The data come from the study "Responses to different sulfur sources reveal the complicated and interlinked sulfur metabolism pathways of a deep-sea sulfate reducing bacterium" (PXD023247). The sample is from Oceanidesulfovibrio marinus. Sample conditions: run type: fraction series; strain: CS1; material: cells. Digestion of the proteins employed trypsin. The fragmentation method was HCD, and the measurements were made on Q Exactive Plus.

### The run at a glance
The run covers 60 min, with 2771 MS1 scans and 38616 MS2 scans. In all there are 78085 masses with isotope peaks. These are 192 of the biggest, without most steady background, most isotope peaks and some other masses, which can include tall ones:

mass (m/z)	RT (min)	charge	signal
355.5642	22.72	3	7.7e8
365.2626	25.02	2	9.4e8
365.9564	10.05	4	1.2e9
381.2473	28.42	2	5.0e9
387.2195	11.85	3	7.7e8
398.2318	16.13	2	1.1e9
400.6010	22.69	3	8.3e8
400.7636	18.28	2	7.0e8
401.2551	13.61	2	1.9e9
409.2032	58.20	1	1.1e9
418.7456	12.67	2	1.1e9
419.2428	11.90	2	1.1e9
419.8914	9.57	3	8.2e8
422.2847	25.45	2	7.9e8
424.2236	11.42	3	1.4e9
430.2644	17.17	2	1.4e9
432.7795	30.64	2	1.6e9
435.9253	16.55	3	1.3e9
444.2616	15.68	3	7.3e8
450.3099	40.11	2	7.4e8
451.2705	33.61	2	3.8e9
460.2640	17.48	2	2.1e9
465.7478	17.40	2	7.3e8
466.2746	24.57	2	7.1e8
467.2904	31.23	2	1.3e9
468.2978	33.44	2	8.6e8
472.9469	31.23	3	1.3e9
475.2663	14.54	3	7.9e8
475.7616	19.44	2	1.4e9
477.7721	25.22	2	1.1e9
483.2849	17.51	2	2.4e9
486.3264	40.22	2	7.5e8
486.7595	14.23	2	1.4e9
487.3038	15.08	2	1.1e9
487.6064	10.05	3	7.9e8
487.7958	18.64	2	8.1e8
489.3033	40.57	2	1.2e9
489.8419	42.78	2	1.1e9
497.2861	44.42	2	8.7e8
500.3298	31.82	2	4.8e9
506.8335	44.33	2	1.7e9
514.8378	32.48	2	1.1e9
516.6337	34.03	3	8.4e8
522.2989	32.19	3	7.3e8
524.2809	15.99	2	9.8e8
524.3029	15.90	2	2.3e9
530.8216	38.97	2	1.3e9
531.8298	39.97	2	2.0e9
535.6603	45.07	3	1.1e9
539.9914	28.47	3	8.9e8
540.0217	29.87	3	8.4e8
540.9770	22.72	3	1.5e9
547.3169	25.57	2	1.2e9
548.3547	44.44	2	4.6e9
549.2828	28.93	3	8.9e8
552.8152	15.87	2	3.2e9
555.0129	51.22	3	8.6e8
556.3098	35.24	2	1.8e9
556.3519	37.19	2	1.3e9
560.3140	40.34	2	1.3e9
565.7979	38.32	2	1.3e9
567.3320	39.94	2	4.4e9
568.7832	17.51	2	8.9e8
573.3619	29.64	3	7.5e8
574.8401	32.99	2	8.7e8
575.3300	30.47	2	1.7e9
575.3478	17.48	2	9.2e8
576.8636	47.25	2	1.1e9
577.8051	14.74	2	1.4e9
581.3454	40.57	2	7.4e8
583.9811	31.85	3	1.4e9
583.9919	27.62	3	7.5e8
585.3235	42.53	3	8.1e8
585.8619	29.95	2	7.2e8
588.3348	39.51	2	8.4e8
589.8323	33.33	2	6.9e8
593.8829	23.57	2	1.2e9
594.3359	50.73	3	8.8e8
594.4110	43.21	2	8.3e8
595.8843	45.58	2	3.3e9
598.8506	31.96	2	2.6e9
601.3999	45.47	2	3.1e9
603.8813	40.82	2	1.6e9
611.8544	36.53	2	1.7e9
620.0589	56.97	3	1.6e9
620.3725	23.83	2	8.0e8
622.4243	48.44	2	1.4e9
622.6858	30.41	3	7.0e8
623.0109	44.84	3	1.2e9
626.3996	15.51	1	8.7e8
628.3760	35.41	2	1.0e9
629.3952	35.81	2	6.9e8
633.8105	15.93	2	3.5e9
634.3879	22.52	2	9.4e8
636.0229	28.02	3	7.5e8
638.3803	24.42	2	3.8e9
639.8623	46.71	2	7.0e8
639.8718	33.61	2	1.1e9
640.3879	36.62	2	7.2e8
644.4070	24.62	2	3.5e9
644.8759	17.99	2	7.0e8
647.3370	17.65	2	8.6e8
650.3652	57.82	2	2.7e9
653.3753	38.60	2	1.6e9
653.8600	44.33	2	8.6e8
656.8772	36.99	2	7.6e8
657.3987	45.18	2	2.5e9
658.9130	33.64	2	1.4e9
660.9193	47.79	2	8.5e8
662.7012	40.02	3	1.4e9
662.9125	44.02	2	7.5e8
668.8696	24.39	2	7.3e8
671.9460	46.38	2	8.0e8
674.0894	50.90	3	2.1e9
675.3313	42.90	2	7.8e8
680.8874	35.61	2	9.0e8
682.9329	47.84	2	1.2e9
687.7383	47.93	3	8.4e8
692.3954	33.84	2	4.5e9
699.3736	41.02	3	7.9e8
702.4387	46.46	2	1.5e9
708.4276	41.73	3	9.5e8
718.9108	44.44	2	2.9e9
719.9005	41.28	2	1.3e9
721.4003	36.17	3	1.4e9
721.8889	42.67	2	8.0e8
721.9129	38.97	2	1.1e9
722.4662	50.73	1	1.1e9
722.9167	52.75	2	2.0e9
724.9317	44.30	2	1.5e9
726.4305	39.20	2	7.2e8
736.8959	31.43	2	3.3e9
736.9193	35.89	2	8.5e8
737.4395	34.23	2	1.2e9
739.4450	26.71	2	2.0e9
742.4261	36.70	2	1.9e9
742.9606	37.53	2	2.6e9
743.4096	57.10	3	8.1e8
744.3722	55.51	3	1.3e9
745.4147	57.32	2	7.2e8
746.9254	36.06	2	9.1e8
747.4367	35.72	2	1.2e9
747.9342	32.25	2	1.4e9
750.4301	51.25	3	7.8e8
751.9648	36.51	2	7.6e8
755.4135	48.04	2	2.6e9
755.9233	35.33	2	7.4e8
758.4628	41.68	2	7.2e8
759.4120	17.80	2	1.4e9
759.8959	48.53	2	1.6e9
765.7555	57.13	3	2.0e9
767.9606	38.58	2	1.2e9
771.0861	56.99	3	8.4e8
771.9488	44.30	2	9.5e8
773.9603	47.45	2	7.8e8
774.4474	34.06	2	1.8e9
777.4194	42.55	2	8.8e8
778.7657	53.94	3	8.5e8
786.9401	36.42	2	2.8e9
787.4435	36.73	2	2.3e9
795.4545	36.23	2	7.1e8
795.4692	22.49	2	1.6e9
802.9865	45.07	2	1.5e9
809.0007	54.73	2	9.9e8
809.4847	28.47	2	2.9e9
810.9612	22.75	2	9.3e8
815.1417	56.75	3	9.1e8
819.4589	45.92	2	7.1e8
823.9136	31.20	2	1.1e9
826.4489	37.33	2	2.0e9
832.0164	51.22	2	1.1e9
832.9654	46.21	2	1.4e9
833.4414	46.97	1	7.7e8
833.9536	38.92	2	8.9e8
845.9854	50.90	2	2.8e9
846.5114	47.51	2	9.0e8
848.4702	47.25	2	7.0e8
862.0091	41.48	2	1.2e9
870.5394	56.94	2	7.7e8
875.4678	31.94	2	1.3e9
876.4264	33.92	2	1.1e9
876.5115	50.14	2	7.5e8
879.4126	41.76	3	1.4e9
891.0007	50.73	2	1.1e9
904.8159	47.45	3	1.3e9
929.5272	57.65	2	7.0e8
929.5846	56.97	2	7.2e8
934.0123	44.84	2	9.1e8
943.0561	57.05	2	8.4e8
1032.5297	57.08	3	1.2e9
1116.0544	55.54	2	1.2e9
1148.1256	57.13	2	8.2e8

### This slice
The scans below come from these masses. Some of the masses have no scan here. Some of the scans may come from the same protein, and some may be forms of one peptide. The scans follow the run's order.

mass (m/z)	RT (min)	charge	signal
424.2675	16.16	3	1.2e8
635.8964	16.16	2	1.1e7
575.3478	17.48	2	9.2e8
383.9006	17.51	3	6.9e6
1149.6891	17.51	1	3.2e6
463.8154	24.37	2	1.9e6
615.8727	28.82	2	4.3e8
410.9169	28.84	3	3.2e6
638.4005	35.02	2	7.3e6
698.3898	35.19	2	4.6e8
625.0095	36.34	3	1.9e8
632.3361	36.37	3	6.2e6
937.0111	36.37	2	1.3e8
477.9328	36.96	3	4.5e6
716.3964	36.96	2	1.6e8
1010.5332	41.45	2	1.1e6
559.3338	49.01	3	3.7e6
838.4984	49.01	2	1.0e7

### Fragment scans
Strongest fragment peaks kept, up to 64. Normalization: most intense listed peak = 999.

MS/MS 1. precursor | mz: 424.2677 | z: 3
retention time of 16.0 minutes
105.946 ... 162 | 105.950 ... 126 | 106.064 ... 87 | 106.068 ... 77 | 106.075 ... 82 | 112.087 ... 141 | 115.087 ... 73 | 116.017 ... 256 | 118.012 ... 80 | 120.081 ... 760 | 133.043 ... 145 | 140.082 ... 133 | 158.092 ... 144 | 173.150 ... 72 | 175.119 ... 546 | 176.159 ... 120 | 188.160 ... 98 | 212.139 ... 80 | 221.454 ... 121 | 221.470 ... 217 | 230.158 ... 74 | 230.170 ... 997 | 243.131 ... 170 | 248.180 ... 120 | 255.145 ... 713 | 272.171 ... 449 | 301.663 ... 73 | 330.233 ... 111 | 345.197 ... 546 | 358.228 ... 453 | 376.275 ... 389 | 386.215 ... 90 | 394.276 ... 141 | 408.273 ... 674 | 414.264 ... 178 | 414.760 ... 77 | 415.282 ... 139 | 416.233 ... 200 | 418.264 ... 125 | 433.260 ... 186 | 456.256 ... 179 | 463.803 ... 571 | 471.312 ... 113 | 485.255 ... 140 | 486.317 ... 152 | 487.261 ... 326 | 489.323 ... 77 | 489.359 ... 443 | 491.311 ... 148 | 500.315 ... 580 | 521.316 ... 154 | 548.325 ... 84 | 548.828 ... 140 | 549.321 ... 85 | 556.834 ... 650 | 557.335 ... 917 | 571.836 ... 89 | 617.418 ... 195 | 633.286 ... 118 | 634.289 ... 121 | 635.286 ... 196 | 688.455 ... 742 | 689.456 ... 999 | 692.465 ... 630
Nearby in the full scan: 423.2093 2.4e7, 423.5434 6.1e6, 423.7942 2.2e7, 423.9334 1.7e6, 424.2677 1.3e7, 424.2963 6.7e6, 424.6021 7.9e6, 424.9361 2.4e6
Fragment annotation:
mz,ion
112.09,imm R-NH3
158.09,y1-NH3
175.12,y1
230.17,intact tag
255.15,y2-NH3
272.17,y2
345.20,b1
408.27,b3++
418.26,p-H2O+++
456.26,y4
463.80,y6++
491.31,b5-H2O++
500.32,b5++
Peptide call: (+229.16)-DLK(+229.16)PSPR [90%]

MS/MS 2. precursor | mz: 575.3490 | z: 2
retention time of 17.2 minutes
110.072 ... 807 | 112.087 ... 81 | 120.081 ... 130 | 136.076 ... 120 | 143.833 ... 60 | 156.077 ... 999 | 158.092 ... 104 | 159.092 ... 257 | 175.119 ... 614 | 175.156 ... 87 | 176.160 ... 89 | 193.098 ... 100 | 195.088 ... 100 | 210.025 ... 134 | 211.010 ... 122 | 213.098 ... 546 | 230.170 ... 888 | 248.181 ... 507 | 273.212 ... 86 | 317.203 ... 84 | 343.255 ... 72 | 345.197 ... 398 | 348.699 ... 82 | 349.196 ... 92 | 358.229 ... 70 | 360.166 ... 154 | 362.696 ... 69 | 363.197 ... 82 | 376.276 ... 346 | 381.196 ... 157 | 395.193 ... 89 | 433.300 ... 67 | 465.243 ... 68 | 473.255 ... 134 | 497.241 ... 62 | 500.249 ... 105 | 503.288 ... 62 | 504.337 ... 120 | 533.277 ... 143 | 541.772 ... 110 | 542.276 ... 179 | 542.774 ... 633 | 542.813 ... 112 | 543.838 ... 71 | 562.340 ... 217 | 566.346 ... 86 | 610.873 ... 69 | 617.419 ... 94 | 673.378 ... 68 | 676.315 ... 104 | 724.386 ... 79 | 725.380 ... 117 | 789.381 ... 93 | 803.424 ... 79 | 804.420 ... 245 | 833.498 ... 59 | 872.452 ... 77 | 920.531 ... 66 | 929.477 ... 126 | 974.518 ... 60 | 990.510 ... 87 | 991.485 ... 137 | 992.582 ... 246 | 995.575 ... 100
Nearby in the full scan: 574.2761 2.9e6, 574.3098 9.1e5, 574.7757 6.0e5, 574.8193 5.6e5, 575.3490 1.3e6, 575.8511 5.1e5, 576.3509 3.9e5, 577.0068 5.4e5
Fragment annotation:
mz,ion
230.17,intact tag
317.20,b1
376.28,y1
504.34,y3
533.28,b3
566.35,p-H2O++
617.42,y4
833.50,y6
Peptide call: (+229.16)-SSELGAK(+229.16) [90%]

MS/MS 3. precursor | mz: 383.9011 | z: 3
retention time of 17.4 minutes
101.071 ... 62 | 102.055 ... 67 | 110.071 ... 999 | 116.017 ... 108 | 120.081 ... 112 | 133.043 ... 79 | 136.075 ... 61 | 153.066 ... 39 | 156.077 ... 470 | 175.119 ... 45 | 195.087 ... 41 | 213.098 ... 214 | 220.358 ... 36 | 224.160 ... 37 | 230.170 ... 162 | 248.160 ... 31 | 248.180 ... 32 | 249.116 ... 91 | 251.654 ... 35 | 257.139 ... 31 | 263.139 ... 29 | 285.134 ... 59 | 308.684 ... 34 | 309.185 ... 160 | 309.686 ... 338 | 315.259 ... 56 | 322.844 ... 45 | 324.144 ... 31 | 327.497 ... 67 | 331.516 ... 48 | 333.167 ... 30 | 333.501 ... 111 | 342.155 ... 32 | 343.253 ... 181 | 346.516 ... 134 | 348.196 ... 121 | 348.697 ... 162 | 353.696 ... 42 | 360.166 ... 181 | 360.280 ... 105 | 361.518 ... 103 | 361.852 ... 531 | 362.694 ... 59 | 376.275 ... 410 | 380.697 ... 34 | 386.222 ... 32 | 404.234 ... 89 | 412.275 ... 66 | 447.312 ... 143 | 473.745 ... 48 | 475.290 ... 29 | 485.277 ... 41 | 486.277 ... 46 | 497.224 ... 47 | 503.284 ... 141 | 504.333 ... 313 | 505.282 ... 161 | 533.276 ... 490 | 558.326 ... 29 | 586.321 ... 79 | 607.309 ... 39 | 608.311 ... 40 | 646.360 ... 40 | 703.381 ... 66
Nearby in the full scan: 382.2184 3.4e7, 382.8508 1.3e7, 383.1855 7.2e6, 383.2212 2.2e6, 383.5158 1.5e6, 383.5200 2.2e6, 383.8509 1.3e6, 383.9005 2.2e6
Same neutral mass as scan 2, in a different charge state and at about the same time. Shared peaks include scan 2's b3, y1 and y3.
Fragment annotation:
mz,ion
102.06,imm E
224.16,y2++
230.17,intact tag
376.28,y1
386.22,b2-H2O
404.23,b2
447.31,y2
504.33,y3
505.28,a3
533.28,b3
646.36,b4
703.38,b5
Peptide call: (+229.16)-SSELGAK(+229.16) [98%]

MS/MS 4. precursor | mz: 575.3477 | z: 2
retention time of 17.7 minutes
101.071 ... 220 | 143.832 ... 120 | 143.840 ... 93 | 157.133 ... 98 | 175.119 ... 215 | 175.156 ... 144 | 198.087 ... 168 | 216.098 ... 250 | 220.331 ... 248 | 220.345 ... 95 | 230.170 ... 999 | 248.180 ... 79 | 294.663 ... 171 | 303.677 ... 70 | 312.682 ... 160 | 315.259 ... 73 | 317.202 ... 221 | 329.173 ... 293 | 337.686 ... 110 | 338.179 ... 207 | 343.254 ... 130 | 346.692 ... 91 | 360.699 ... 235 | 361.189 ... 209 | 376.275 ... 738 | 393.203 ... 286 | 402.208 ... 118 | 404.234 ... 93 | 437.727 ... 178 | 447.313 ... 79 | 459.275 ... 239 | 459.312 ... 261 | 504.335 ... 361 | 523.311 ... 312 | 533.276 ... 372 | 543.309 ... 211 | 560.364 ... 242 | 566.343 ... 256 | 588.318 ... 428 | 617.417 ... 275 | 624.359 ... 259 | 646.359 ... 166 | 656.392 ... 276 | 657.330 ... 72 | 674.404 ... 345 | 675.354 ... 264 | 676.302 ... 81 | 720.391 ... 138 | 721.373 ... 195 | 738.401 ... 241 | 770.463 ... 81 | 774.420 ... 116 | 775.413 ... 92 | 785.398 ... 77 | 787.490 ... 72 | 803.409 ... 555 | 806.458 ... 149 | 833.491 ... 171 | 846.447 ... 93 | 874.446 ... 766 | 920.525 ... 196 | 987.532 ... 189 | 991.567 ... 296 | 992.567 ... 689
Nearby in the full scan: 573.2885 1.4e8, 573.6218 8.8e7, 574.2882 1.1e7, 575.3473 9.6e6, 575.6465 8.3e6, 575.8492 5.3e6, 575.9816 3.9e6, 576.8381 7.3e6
Same neutral mass as scan 3, in a different charge state and at about the same time. Shared peaks include scan 3's b2, b3, b4, y1, y2 and y3.
Fragment annotation:
mz,ion
230.17,intact tag
317.20,b1
376.28,y1
404.23,b2
447.31,y2
504.34,y3
533.28,b3
566.34,p-H2O++
617.42,y4
646.36,b4
774.42,b6
833.49,y6
Peptide call: (+229.16)-SSELGAK(+229.16) [99%]
Another precursor seems to contribute: (+229.16)-TQESQALNTM(+15.99)K(+229.16) [z=3] - b2 459.28, y2 523.31, b3 588.32, y3 624.36, b4 675.35, y4 738.40, b5 803.41, b6 874.45, b7 987.53

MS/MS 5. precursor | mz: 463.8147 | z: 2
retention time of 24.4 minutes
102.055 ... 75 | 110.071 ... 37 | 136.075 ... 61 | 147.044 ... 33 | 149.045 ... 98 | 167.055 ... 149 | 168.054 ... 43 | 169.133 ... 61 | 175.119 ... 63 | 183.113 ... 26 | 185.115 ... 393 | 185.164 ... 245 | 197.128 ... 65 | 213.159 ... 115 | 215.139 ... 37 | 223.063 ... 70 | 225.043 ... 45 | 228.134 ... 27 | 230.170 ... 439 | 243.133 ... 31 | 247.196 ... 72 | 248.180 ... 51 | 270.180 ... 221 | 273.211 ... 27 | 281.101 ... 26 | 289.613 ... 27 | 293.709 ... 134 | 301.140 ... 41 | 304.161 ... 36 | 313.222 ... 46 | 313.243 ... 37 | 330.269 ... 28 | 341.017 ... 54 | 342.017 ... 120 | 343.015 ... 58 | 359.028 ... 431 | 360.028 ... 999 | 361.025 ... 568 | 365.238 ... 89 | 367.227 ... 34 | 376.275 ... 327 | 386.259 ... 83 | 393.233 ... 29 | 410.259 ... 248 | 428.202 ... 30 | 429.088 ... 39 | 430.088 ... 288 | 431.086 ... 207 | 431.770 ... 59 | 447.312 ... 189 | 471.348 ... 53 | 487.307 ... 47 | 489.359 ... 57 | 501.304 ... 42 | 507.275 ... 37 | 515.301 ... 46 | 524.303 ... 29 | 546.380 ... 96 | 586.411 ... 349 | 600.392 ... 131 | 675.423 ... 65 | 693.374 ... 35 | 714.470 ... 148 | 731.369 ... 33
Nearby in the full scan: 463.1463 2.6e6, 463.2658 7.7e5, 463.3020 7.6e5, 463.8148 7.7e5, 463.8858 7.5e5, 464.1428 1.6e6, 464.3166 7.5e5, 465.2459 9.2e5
Fragment annotation:
mz,ion
185.16,a2
213.16,b2
230.17,intact tag
270.18,b3
376.28,y1
471.35,y2-H2O
489.36,y2
586.41,y3
714.47,y5
Peptide call: IVGAPLK(+229.16) [98%]

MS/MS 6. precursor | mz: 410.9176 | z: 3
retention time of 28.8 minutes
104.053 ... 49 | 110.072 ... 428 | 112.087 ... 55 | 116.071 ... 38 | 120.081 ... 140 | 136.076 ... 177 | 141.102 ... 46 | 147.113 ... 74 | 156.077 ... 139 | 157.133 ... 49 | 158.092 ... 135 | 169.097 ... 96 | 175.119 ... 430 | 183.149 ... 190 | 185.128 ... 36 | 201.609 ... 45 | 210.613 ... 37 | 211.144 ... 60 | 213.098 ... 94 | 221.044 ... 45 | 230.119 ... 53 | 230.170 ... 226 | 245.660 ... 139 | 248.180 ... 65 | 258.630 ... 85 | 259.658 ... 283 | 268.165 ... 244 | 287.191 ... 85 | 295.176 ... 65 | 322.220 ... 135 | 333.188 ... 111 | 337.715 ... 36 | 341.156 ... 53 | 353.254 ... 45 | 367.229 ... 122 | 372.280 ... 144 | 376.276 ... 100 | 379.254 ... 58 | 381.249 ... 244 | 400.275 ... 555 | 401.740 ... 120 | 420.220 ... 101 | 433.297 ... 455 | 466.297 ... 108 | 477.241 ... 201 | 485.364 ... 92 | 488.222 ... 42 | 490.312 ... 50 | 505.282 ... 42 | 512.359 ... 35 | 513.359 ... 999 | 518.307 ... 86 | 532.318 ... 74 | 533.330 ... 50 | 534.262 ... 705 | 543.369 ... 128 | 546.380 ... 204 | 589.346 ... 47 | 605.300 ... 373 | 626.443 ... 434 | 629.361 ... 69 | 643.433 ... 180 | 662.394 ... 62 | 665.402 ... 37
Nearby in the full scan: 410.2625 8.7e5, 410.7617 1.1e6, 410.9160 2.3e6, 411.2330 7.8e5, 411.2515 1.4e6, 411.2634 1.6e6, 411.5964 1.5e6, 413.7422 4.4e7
Fragment annotation:
mz,ion
112.09,imm R-NH3
157.13,internal LA-CO
158.09,y1-NH3
175.12,y1
185.13,internal LA
201.61,y4-H2O++
210.61,y4++
230.12,y5-H2O++
230.17,intact tag
258.63,y6-H2O++
287.19,b1
333.19,y3
372.28,a2
400.28,b2
420.22,y4
477.24,y5
485.36,a3
513.36,b3
534.26,y6
605.30,y7
626.44,b4
Peptide call: (+229.16)-GIILAGGSGTR [99%]

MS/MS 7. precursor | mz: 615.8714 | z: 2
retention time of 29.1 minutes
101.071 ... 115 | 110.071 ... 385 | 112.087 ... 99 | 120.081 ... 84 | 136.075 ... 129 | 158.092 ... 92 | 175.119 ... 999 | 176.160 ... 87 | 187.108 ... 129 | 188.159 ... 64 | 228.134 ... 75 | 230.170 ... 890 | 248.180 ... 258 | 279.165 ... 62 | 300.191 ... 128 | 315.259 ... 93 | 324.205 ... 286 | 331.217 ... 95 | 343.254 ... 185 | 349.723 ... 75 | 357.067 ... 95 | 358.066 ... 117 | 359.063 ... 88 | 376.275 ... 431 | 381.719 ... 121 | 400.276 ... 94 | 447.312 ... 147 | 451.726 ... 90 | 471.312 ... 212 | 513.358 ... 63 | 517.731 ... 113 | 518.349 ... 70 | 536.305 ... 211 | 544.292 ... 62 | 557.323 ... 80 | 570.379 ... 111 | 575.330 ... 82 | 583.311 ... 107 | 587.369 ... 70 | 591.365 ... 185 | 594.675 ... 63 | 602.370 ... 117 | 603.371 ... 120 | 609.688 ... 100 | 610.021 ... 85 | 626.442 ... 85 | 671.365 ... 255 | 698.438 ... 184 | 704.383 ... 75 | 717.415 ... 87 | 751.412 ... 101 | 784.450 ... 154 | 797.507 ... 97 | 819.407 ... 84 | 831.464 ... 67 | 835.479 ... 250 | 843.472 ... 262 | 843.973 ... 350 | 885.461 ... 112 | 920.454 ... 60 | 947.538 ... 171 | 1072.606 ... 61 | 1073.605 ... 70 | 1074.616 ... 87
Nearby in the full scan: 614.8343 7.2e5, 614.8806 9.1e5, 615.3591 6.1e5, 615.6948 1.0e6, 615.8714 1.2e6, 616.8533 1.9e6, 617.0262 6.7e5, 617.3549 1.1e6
The same neutral mass as scan 6, at another charge and at about the same time. Shared peaks include that scan's b2, b3, b4 and y1.
Fragment annotation:
mz,ion
112.09,imm R-NH3
158.09,y1-NH3
175.12,y1
230.17,intact tag
400.28,b2
513.36,b3
626.44,b4
831.46,y9
Peptide call: (+229.16)-GIILAGGSGTR [90%]

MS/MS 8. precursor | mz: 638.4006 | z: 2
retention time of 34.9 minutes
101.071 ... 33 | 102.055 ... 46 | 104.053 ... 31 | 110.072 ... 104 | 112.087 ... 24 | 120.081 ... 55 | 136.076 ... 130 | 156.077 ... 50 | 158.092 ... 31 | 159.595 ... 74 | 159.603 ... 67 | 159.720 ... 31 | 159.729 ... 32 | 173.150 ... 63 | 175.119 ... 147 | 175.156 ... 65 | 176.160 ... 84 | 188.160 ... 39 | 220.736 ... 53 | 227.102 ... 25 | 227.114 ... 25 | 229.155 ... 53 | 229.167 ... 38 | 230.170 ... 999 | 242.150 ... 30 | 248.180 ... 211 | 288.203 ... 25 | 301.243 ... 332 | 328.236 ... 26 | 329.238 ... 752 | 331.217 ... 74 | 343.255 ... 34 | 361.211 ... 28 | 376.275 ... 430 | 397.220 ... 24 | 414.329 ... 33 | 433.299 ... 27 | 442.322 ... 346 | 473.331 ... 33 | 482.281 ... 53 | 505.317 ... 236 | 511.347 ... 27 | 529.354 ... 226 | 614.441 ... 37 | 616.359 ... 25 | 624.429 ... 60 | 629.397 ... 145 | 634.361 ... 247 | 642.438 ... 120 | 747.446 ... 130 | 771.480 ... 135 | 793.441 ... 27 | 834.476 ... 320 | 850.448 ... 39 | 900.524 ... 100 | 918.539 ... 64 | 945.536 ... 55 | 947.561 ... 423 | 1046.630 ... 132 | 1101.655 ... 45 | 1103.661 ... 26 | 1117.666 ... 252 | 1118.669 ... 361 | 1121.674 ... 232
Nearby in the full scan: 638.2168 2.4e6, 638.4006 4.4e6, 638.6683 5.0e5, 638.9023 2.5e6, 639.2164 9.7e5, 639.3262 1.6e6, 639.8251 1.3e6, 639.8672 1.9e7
Fragment annotation:
mz,ion
102.06,imm E
230.17,intact tag
301.24,a1
329.24,b1
376.28,y1
414.33,a2
442.32,b2
505.32,y2
511.35,b3-H2O
529.35,b3
614.44,a4
624.43,b4-H2O
629.40,p-H2O++
634.36,y3
642.44,b4
747.45,y4
771.48,b5
834.48,y5
900.52,b6
947.56,y6
Peptide call: (+229.16)-VLSIEEK(+229.16) [99%]

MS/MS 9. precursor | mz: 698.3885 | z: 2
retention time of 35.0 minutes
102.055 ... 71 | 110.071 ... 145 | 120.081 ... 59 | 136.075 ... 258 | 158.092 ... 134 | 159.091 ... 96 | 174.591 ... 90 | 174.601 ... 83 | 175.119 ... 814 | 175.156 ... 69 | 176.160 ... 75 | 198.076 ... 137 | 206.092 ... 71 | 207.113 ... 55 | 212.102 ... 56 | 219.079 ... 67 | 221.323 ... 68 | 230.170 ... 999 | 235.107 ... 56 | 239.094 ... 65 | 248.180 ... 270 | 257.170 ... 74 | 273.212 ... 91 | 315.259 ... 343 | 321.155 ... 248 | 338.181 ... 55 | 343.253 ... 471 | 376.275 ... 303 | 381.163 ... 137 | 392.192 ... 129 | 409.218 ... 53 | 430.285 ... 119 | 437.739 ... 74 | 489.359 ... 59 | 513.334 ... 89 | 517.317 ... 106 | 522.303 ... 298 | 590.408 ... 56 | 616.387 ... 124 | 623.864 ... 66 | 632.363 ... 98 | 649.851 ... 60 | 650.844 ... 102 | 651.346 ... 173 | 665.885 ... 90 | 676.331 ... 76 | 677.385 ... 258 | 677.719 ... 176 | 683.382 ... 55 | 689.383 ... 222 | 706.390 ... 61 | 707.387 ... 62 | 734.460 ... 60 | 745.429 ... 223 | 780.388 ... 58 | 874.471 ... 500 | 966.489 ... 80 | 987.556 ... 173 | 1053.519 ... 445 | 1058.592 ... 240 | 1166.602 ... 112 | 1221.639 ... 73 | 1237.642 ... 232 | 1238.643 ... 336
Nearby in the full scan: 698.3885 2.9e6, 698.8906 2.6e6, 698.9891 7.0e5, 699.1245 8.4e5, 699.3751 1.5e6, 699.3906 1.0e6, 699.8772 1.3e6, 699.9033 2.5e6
Fragment annotation:
mz,ion
102.06,imm E
136.08,imm Y
158.09,y1-NH3
175.12,y1
207.11,internal AY-CO
230.17,intact tag
235.11,internal AY
315.26,a1
321.16,y2-NH3
338.18,y2
343.25,b1
392.19,y3-NH3
409.22,y3
430.29,b2
517.32,b3
522.30,y4
616.39,b4
651.35,y5
689.38,p-H2O++
745.43,b5
780.39,y6
874.47,b6
966.49,y8
987.56,b7
1053.52,y9
1058.59,b8
Peptide call: (+229.16)-ISSVEEIAYR [99%]

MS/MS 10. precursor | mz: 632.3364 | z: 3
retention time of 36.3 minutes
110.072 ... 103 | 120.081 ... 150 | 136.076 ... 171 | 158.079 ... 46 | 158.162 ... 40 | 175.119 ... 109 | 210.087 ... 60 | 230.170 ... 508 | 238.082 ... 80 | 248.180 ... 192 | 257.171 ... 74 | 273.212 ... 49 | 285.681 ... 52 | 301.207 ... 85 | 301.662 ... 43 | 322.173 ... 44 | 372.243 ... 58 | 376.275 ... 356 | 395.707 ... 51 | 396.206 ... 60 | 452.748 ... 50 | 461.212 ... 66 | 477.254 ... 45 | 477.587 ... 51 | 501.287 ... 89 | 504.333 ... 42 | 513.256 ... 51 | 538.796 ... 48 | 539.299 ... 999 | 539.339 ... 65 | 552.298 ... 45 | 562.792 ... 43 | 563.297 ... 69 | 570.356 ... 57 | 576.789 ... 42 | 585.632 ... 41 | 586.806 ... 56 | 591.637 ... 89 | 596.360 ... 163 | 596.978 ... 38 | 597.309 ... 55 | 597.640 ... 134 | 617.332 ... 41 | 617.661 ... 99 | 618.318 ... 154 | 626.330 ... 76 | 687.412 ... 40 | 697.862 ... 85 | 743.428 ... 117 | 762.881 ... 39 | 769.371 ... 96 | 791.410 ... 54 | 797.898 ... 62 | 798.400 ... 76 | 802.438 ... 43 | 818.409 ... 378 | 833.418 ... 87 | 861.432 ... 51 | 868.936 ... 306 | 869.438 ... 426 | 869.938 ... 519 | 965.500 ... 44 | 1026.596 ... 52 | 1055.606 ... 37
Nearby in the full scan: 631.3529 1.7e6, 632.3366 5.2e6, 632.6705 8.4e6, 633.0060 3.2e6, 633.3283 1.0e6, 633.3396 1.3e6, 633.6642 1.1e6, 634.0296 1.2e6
Fragment annotation:
mz,ion
120.08,imm F
136.08,imm Y
230.17,intact tag
273.21,a1
301.21,b1
372.24,b2
376.28,y1
501.29,b3
539.34,y2
596.36,y3
626.33,p-H2O+++
697.86,y11++
743.43,y4
797.90,y13++
798.40,y13++ iso1
1055.61,y8
Peptide call: (+229.16)-AAETTDGGVVFGYK(+229.16) + a sodium ion in place of a proton (+21.982 Da) (site open) [90%]

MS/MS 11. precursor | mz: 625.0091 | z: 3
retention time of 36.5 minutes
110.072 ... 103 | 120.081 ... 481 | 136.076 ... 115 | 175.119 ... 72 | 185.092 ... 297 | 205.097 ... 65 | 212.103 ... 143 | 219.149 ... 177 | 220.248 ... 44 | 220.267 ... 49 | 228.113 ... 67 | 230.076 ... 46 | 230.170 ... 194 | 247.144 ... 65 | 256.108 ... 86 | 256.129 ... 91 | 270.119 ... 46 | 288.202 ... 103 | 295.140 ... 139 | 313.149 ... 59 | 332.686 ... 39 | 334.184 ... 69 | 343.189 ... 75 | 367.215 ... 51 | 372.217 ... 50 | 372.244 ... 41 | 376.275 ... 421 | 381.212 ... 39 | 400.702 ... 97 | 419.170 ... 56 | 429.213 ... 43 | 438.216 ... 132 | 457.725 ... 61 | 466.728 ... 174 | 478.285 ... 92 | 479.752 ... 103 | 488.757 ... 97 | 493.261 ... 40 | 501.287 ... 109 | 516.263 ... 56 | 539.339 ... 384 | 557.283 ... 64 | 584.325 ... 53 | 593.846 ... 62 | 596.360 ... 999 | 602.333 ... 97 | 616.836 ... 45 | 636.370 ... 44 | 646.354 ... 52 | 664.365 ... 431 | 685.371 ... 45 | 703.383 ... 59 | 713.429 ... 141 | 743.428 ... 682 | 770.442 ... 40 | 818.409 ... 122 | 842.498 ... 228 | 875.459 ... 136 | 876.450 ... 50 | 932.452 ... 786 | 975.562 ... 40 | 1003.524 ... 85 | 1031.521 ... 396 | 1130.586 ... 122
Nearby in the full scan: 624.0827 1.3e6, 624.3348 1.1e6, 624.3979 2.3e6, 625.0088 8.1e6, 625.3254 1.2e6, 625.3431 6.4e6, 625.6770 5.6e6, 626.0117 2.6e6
Relative to scan 10, the neutral mass is about 21.98 Da lighter. Shared peaks include that scan's b2, b3, y1, y2, y3 and y4.
Fragment annotation:
mz,ion
120.08,imm F
136.08,imm Y
205.10,internal FG
219.15,internal VF-CO
230.08,internal DGG
230.17,intact tag
247.14,internal VF
372.22,y4++
372.24,b2
376.28,y1
501.29,b3
539.34,y2
584.33,b4-H2O
596.36,y3
602.33,b4
685.37,b5-H2O
703.38,b5
743.43,y4
818.41,b6
842.50,y5
932.45,b8
1003.52,a9
1031.52,b9
1130.59,b10
Peptide call: (+229.16)-AAETTDGGVVFGYK(+229.16) [99%]

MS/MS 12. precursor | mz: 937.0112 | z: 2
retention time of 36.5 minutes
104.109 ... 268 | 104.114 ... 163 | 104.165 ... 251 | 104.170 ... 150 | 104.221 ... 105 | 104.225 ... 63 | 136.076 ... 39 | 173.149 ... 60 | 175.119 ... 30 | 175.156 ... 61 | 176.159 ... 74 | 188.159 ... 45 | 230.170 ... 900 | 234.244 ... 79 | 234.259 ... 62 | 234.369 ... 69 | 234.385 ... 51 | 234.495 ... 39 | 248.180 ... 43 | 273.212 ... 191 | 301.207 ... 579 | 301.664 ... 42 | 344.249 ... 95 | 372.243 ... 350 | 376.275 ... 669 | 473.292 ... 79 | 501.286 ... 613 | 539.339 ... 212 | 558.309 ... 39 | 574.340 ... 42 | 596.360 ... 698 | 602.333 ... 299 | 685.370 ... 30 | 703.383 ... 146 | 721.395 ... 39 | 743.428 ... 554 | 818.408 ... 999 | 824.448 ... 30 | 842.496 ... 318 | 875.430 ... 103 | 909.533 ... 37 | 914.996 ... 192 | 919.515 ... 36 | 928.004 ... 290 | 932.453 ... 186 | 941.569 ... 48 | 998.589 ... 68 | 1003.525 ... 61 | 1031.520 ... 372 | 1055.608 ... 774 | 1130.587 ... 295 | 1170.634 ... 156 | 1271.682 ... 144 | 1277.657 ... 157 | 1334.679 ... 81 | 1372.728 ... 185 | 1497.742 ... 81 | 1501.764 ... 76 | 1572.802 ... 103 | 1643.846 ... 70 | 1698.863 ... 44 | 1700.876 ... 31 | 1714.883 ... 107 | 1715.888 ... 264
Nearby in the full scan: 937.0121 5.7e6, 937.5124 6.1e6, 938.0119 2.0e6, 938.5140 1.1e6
Same neutral mass as scan 11, in a different charge state and at about the same time. Recurring here: scan 11's b8, b9, b10, y1, y2, y3, y4 and y5.
Fragment annotation:
mz,ion
136.08,imm Y
230.17,intact tag
273.21,a1
301.21,b1
344.25,a2
372.24,b2
376.28,y1
473.29,a3
501.29,b3
539.34,y2
574.34,a4
596.36,y3
602.33,b4
685.37,b5-H2O
703.38,b5
743.43,y4
818.41,b6
842.50,y5
875.43,b7
928.00,p-H2O++
932.45,b8
941.57,y6
998.59,y7
1003.53,a9
1031.52,b9
1055.61,y8
1130.59,b10
1170.63,y9
1271.68,y10
1277.66,b11
1334.68,b12
1372.73,y11
1497.74,b13
1501.76,y12
1572.80,y13
Peptide call: (+229.16)-AAETTDGGVVFGYK(+229.16) [99%]

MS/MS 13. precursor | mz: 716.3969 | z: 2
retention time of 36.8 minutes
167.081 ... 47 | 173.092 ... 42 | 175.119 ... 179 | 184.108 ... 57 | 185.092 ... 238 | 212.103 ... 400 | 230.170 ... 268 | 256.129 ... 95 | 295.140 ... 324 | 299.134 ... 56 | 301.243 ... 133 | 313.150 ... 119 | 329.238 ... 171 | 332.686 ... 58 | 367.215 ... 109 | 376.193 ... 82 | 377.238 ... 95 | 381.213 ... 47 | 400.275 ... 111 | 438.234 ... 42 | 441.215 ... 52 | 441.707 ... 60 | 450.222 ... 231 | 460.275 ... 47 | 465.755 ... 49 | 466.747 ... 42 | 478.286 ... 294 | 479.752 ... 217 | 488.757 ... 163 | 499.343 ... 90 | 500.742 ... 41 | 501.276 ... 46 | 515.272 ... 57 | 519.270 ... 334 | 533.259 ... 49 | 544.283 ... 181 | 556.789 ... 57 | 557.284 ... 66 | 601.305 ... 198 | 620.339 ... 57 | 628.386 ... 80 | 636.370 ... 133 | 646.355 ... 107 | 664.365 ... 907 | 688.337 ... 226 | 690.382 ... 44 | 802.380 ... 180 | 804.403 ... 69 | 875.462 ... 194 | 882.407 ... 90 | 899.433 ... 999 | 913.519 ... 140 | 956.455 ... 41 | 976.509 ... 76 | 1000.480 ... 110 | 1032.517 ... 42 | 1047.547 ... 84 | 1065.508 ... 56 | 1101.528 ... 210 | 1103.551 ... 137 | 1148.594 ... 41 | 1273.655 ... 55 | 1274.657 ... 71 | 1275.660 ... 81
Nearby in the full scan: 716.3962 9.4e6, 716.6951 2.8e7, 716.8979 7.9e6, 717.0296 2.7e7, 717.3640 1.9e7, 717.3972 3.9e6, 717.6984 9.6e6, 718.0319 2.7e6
Fragment annotation:
mz,ion
175.12,y1
230.17,intact tag
301.24,a1
329.24,b1
400.28,b2
499.34,b3
519.27,y4
628.39,b4
804.40,y7
913.52,b7
1032.52,y9
1103.55,y10
Peptide call: (+229.16)-VAVEGLDAC(+57.02)LR [99%]
Another precursor seems to contribute: (+229.16)-FTWPNTATTPNSGPAGGSR [z=3] - y4 376.19, b2 478.29, y6 544.28, y7 601.31, b3 664.37, y8 688.34, y9 802.38, b5 875.46, y10 899.43, b6 976.51, y11 1000.48, b7 1047.55, y12 1101.53, b8 1148.59

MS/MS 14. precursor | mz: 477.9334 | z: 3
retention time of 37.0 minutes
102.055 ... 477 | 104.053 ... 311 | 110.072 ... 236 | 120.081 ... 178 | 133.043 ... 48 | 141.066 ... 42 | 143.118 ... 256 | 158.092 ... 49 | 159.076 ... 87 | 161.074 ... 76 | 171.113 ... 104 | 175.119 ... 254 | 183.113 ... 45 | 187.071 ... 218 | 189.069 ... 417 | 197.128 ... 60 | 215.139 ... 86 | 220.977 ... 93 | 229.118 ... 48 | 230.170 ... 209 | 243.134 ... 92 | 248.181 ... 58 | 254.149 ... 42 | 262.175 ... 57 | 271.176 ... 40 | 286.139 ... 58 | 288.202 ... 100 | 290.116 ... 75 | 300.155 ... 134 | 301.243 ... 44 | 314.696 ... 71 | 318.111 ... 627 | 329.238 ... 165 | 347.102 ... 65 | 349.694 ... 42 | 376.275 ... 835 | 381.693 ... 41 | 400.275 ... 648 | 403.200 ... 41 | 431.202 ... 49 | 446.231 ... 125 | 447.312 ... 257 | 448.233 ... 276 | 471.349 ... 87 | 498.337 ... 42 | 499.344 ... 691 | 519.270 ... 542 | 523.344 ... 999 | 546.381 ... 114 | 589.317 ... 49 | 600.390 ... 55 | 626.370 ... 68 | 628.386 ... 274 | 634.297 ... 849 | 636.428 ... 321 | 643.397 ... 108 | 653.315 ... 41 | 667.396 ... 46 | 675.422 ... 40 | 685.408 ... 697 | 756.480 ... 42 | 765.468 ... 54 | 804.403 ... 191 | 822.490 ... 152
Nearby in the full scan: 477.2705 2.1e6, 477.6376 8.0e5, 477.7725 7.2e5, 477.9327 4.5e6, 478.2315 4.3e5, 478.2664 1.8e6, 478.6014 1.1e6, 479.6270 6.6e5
The same neutral mass as scan 13, in a different charge state and at about the same time. Shared peaks include that scan's b1, b2, b3, b4, y1, y4 and y7.
Fragment annotation:
mz,ion
102.06,imm E
133.04,imm C(cam)
158.09,y1-NH3
175.12,y1
230.17,intact tag
271.18,y2-NH3
286.14,internal VEG
288.20,y2
300.16,internal AVE
301.24,a1
329.24,b1
347.10,internal DAC(+57.02)
400.28,b2
431.20,y3-NH3
448.23,y3
471.35,a3
499.34,b3
519.27,y4
600.39,a4
628.39,b4
634.30,y5
667.40,b5-H2O
685.41,b5
804.40,y7
Peptide call: (+229.16)-VAVEGLDAC(+57.02)LR [99%]

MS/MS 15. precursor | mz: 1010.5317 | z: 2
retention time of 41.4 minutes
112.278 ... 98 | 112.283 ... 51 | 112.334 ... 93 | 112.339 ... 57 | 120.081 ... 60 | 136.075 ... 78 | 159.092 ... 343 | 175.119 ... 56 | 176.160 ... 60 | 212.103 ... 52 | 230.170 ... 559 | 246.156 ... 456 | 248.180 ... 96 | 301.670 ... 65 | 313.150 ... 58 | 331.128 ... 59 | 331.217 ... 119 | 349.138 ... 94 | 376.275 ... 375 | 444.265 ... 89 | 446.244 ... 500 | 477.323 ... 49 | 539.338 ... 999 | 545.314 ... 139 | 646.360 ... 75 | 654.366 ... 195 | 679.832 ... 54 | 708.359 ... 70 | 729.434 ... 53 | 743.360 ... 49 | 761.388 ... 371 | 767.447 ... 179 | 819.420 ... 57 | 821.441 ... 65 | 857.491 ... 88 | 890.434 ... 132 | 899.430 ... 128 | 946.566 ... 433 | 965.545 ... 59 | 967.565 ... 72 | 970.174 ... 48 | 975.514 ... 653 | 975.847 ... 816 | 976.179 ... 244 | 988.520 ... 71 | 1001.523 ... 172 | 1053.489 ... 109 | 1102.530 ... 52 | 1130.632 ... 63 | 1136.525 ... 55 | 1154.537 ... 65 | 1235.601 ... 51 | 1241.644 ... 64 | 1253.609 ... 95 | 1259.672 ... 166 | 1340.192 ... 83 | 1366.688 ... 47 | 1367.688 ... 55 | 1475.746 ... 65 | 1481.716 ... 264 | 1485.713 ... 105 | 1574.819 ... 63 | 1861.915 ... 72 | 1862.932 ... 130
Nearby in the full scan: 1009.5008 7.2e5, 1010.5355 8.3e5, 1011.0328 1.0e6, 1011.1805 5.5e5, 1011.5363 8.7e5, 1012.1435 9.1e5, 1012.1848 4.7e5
Fragment annotation:
mz,ion
136.08,imm Y
230.17,intact tag
331.22,b1
376.28,y1
446.24,b2
539.34,y2
545.31,b3
646.36,b4
654.37,y3
761.39,b5
767.45,y4
890.43,b6
967.57,y6
1001.52,p-H2O++
1053.49,b7
1130.63,y7
1136.53,b8-H2O
1154.54,b8
1235.60,b9-H2O
1253.61,b9
1259.67,y8
1366.69,b10
1367.69,b10 iso1
1475.75,y10
1481.72,b11
1574.82,y11
Peptide call: (+229.16)-TDVTDEYTVLDYK(+229.16) [99%]

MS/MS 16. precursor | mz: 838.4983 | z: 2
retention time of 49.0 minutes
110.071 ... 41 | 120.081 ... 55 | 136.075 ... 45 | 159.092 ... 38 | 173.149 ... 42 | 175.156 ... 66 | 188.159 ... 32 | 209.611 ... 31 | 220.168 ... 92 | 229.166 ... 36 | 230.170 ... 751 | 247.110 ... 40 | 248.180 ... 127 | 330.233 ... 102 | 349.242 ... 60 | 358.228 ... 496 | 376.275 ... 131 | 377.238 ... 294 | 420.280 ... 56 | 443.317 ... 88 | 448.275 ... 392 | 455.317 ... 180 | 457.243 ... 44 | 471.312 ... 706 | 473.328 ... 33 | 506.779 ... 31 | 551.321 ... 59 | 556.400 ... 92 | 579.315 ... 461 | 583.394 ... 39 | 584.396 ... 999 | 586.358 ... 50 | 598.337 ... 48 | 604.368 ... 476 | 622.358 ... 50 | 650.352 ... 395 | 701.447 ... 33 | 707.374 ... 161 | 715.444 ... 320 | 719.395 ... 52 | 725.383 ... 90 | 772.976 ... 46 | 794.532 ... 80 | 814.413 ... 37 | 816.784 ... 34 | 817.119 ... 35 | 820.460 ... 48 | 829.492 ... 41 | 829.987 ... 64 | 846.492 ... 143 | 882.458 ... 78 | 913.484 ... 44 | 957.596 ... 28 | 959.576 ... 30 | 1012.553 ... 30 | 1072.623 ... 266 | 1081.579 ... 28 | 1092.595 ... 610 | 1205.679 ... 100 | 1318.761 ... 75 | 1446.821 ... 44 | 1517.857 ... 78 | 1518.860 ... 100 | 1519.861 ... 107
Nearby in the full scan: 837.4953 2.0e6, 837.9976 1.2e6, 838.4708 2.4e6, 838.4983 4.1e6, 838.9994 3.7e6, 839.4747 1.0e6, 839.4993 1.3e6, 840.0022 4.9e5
Fragment annotation:
mz,ion
136.08,imm Y
230.17,intact tag
247.11,y2
330.23,a1
358.23,b1
443.32,a2
455.32,internal K(+229.16)P
471.31,b2
556.40,a3
584.40,b3
586.36,y3-H2O
604.37,y3
715.44,b8++
719.40,y4
794.53,b5
829.49,p-H2O++
829.99,p-NH3++
846.49,internal PIYDK(+229.16)
882.46,y5
957.60,b6
1072.62,b7
1092.60,y7
1205.68,y8
1318.76,y9
Peptide call: (+229.16)-QLLPIYDK(+229.16)PM [99%]

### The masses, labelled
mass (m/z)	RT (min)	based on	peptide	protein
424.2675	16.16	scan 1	(+229.16)-DLK(+229.16)PSPR	rfbA
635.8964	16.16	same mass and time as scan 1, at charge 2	(+229.16)-DLK(+229.16)PSPR	rfbA
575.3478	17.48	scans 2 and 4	(+229.16)-SSELGAK(+229.16)	Flavodoxin (A0A6P1ZH82)
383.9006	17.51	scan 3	(+229.16)-SSELGAK(+229.16)	Flavodoxin (A0A6P1ZH82)
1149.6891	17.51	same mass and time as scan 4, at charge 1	(+229.16)-SSELGAK(+229.16)	Flavodoxin (A0A6P1ZH82)
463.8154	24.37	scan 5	IVGAPLK(+229.16)	Flavodoxin (A0A6P1ZH82)
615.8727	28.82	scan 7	(+229.16)-GIILAGGSGTR	rfbA
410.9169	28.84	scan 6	(+229.16)-GIILAGGSGTR	rfbA
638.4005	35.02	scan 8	(+229.16)-VLSIEEK(+229.16)	rfbA
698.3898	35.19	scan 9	(+229.16)-ISSVEEIAYR	rfbA
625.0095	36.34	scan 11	(+229.16)-AAETTDGGVVFGYK(+229.16)	rfbA
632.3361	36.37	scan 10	(+229.16)-AAETTDGGVVFGYK(+229.16) and a sodium ion in place of a proton (+21.982 Da), position not fixed by the fragments	rfbA
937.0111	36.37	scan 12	(+229.16)-AAETTDGGVVFGYK(+229.16)	rfbA
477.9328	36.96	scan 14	(+229.16)-VAVEGLDAC(+57.02)LR	rfbA
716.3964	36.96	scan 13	(+229.16)-VAVEGLDAC(+57.02)LR	rfbA
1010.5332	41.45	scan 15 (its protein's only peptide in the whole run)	(+229.16)-TDVTDEYTVLDYK(+229.16)	Outer membrane lipoprotein-sorting protein (A0ABX6NJH0) (rests on one peptide)
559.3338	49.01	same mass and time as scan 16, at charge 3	(+229.16)-QLLPIYDK(+229.16)PM	rfbA
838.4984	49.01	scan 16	(+229.16)-QLLPIYDK(+229.16)PM	rfbA

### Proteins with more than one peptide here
- Scans 1, 6, 7, 8, 9, 10, 11, 12, 13, 14 and 16: 7 peptides of Glucose-1-phosphate thymidylyltransferase (rfbA, A0A6P1ZM82). These scans cover residues 3-13, 24-33, 123-136, 154-160, 186-192, 248-257 and 285-295 of its 295 residues.
- Scans 2, 3, 4 and 5: 2 peptides of Flavodoxin (DQK91_10335, A0A6P1ZH82). These scans cover residues 112-125 of its 147 residues.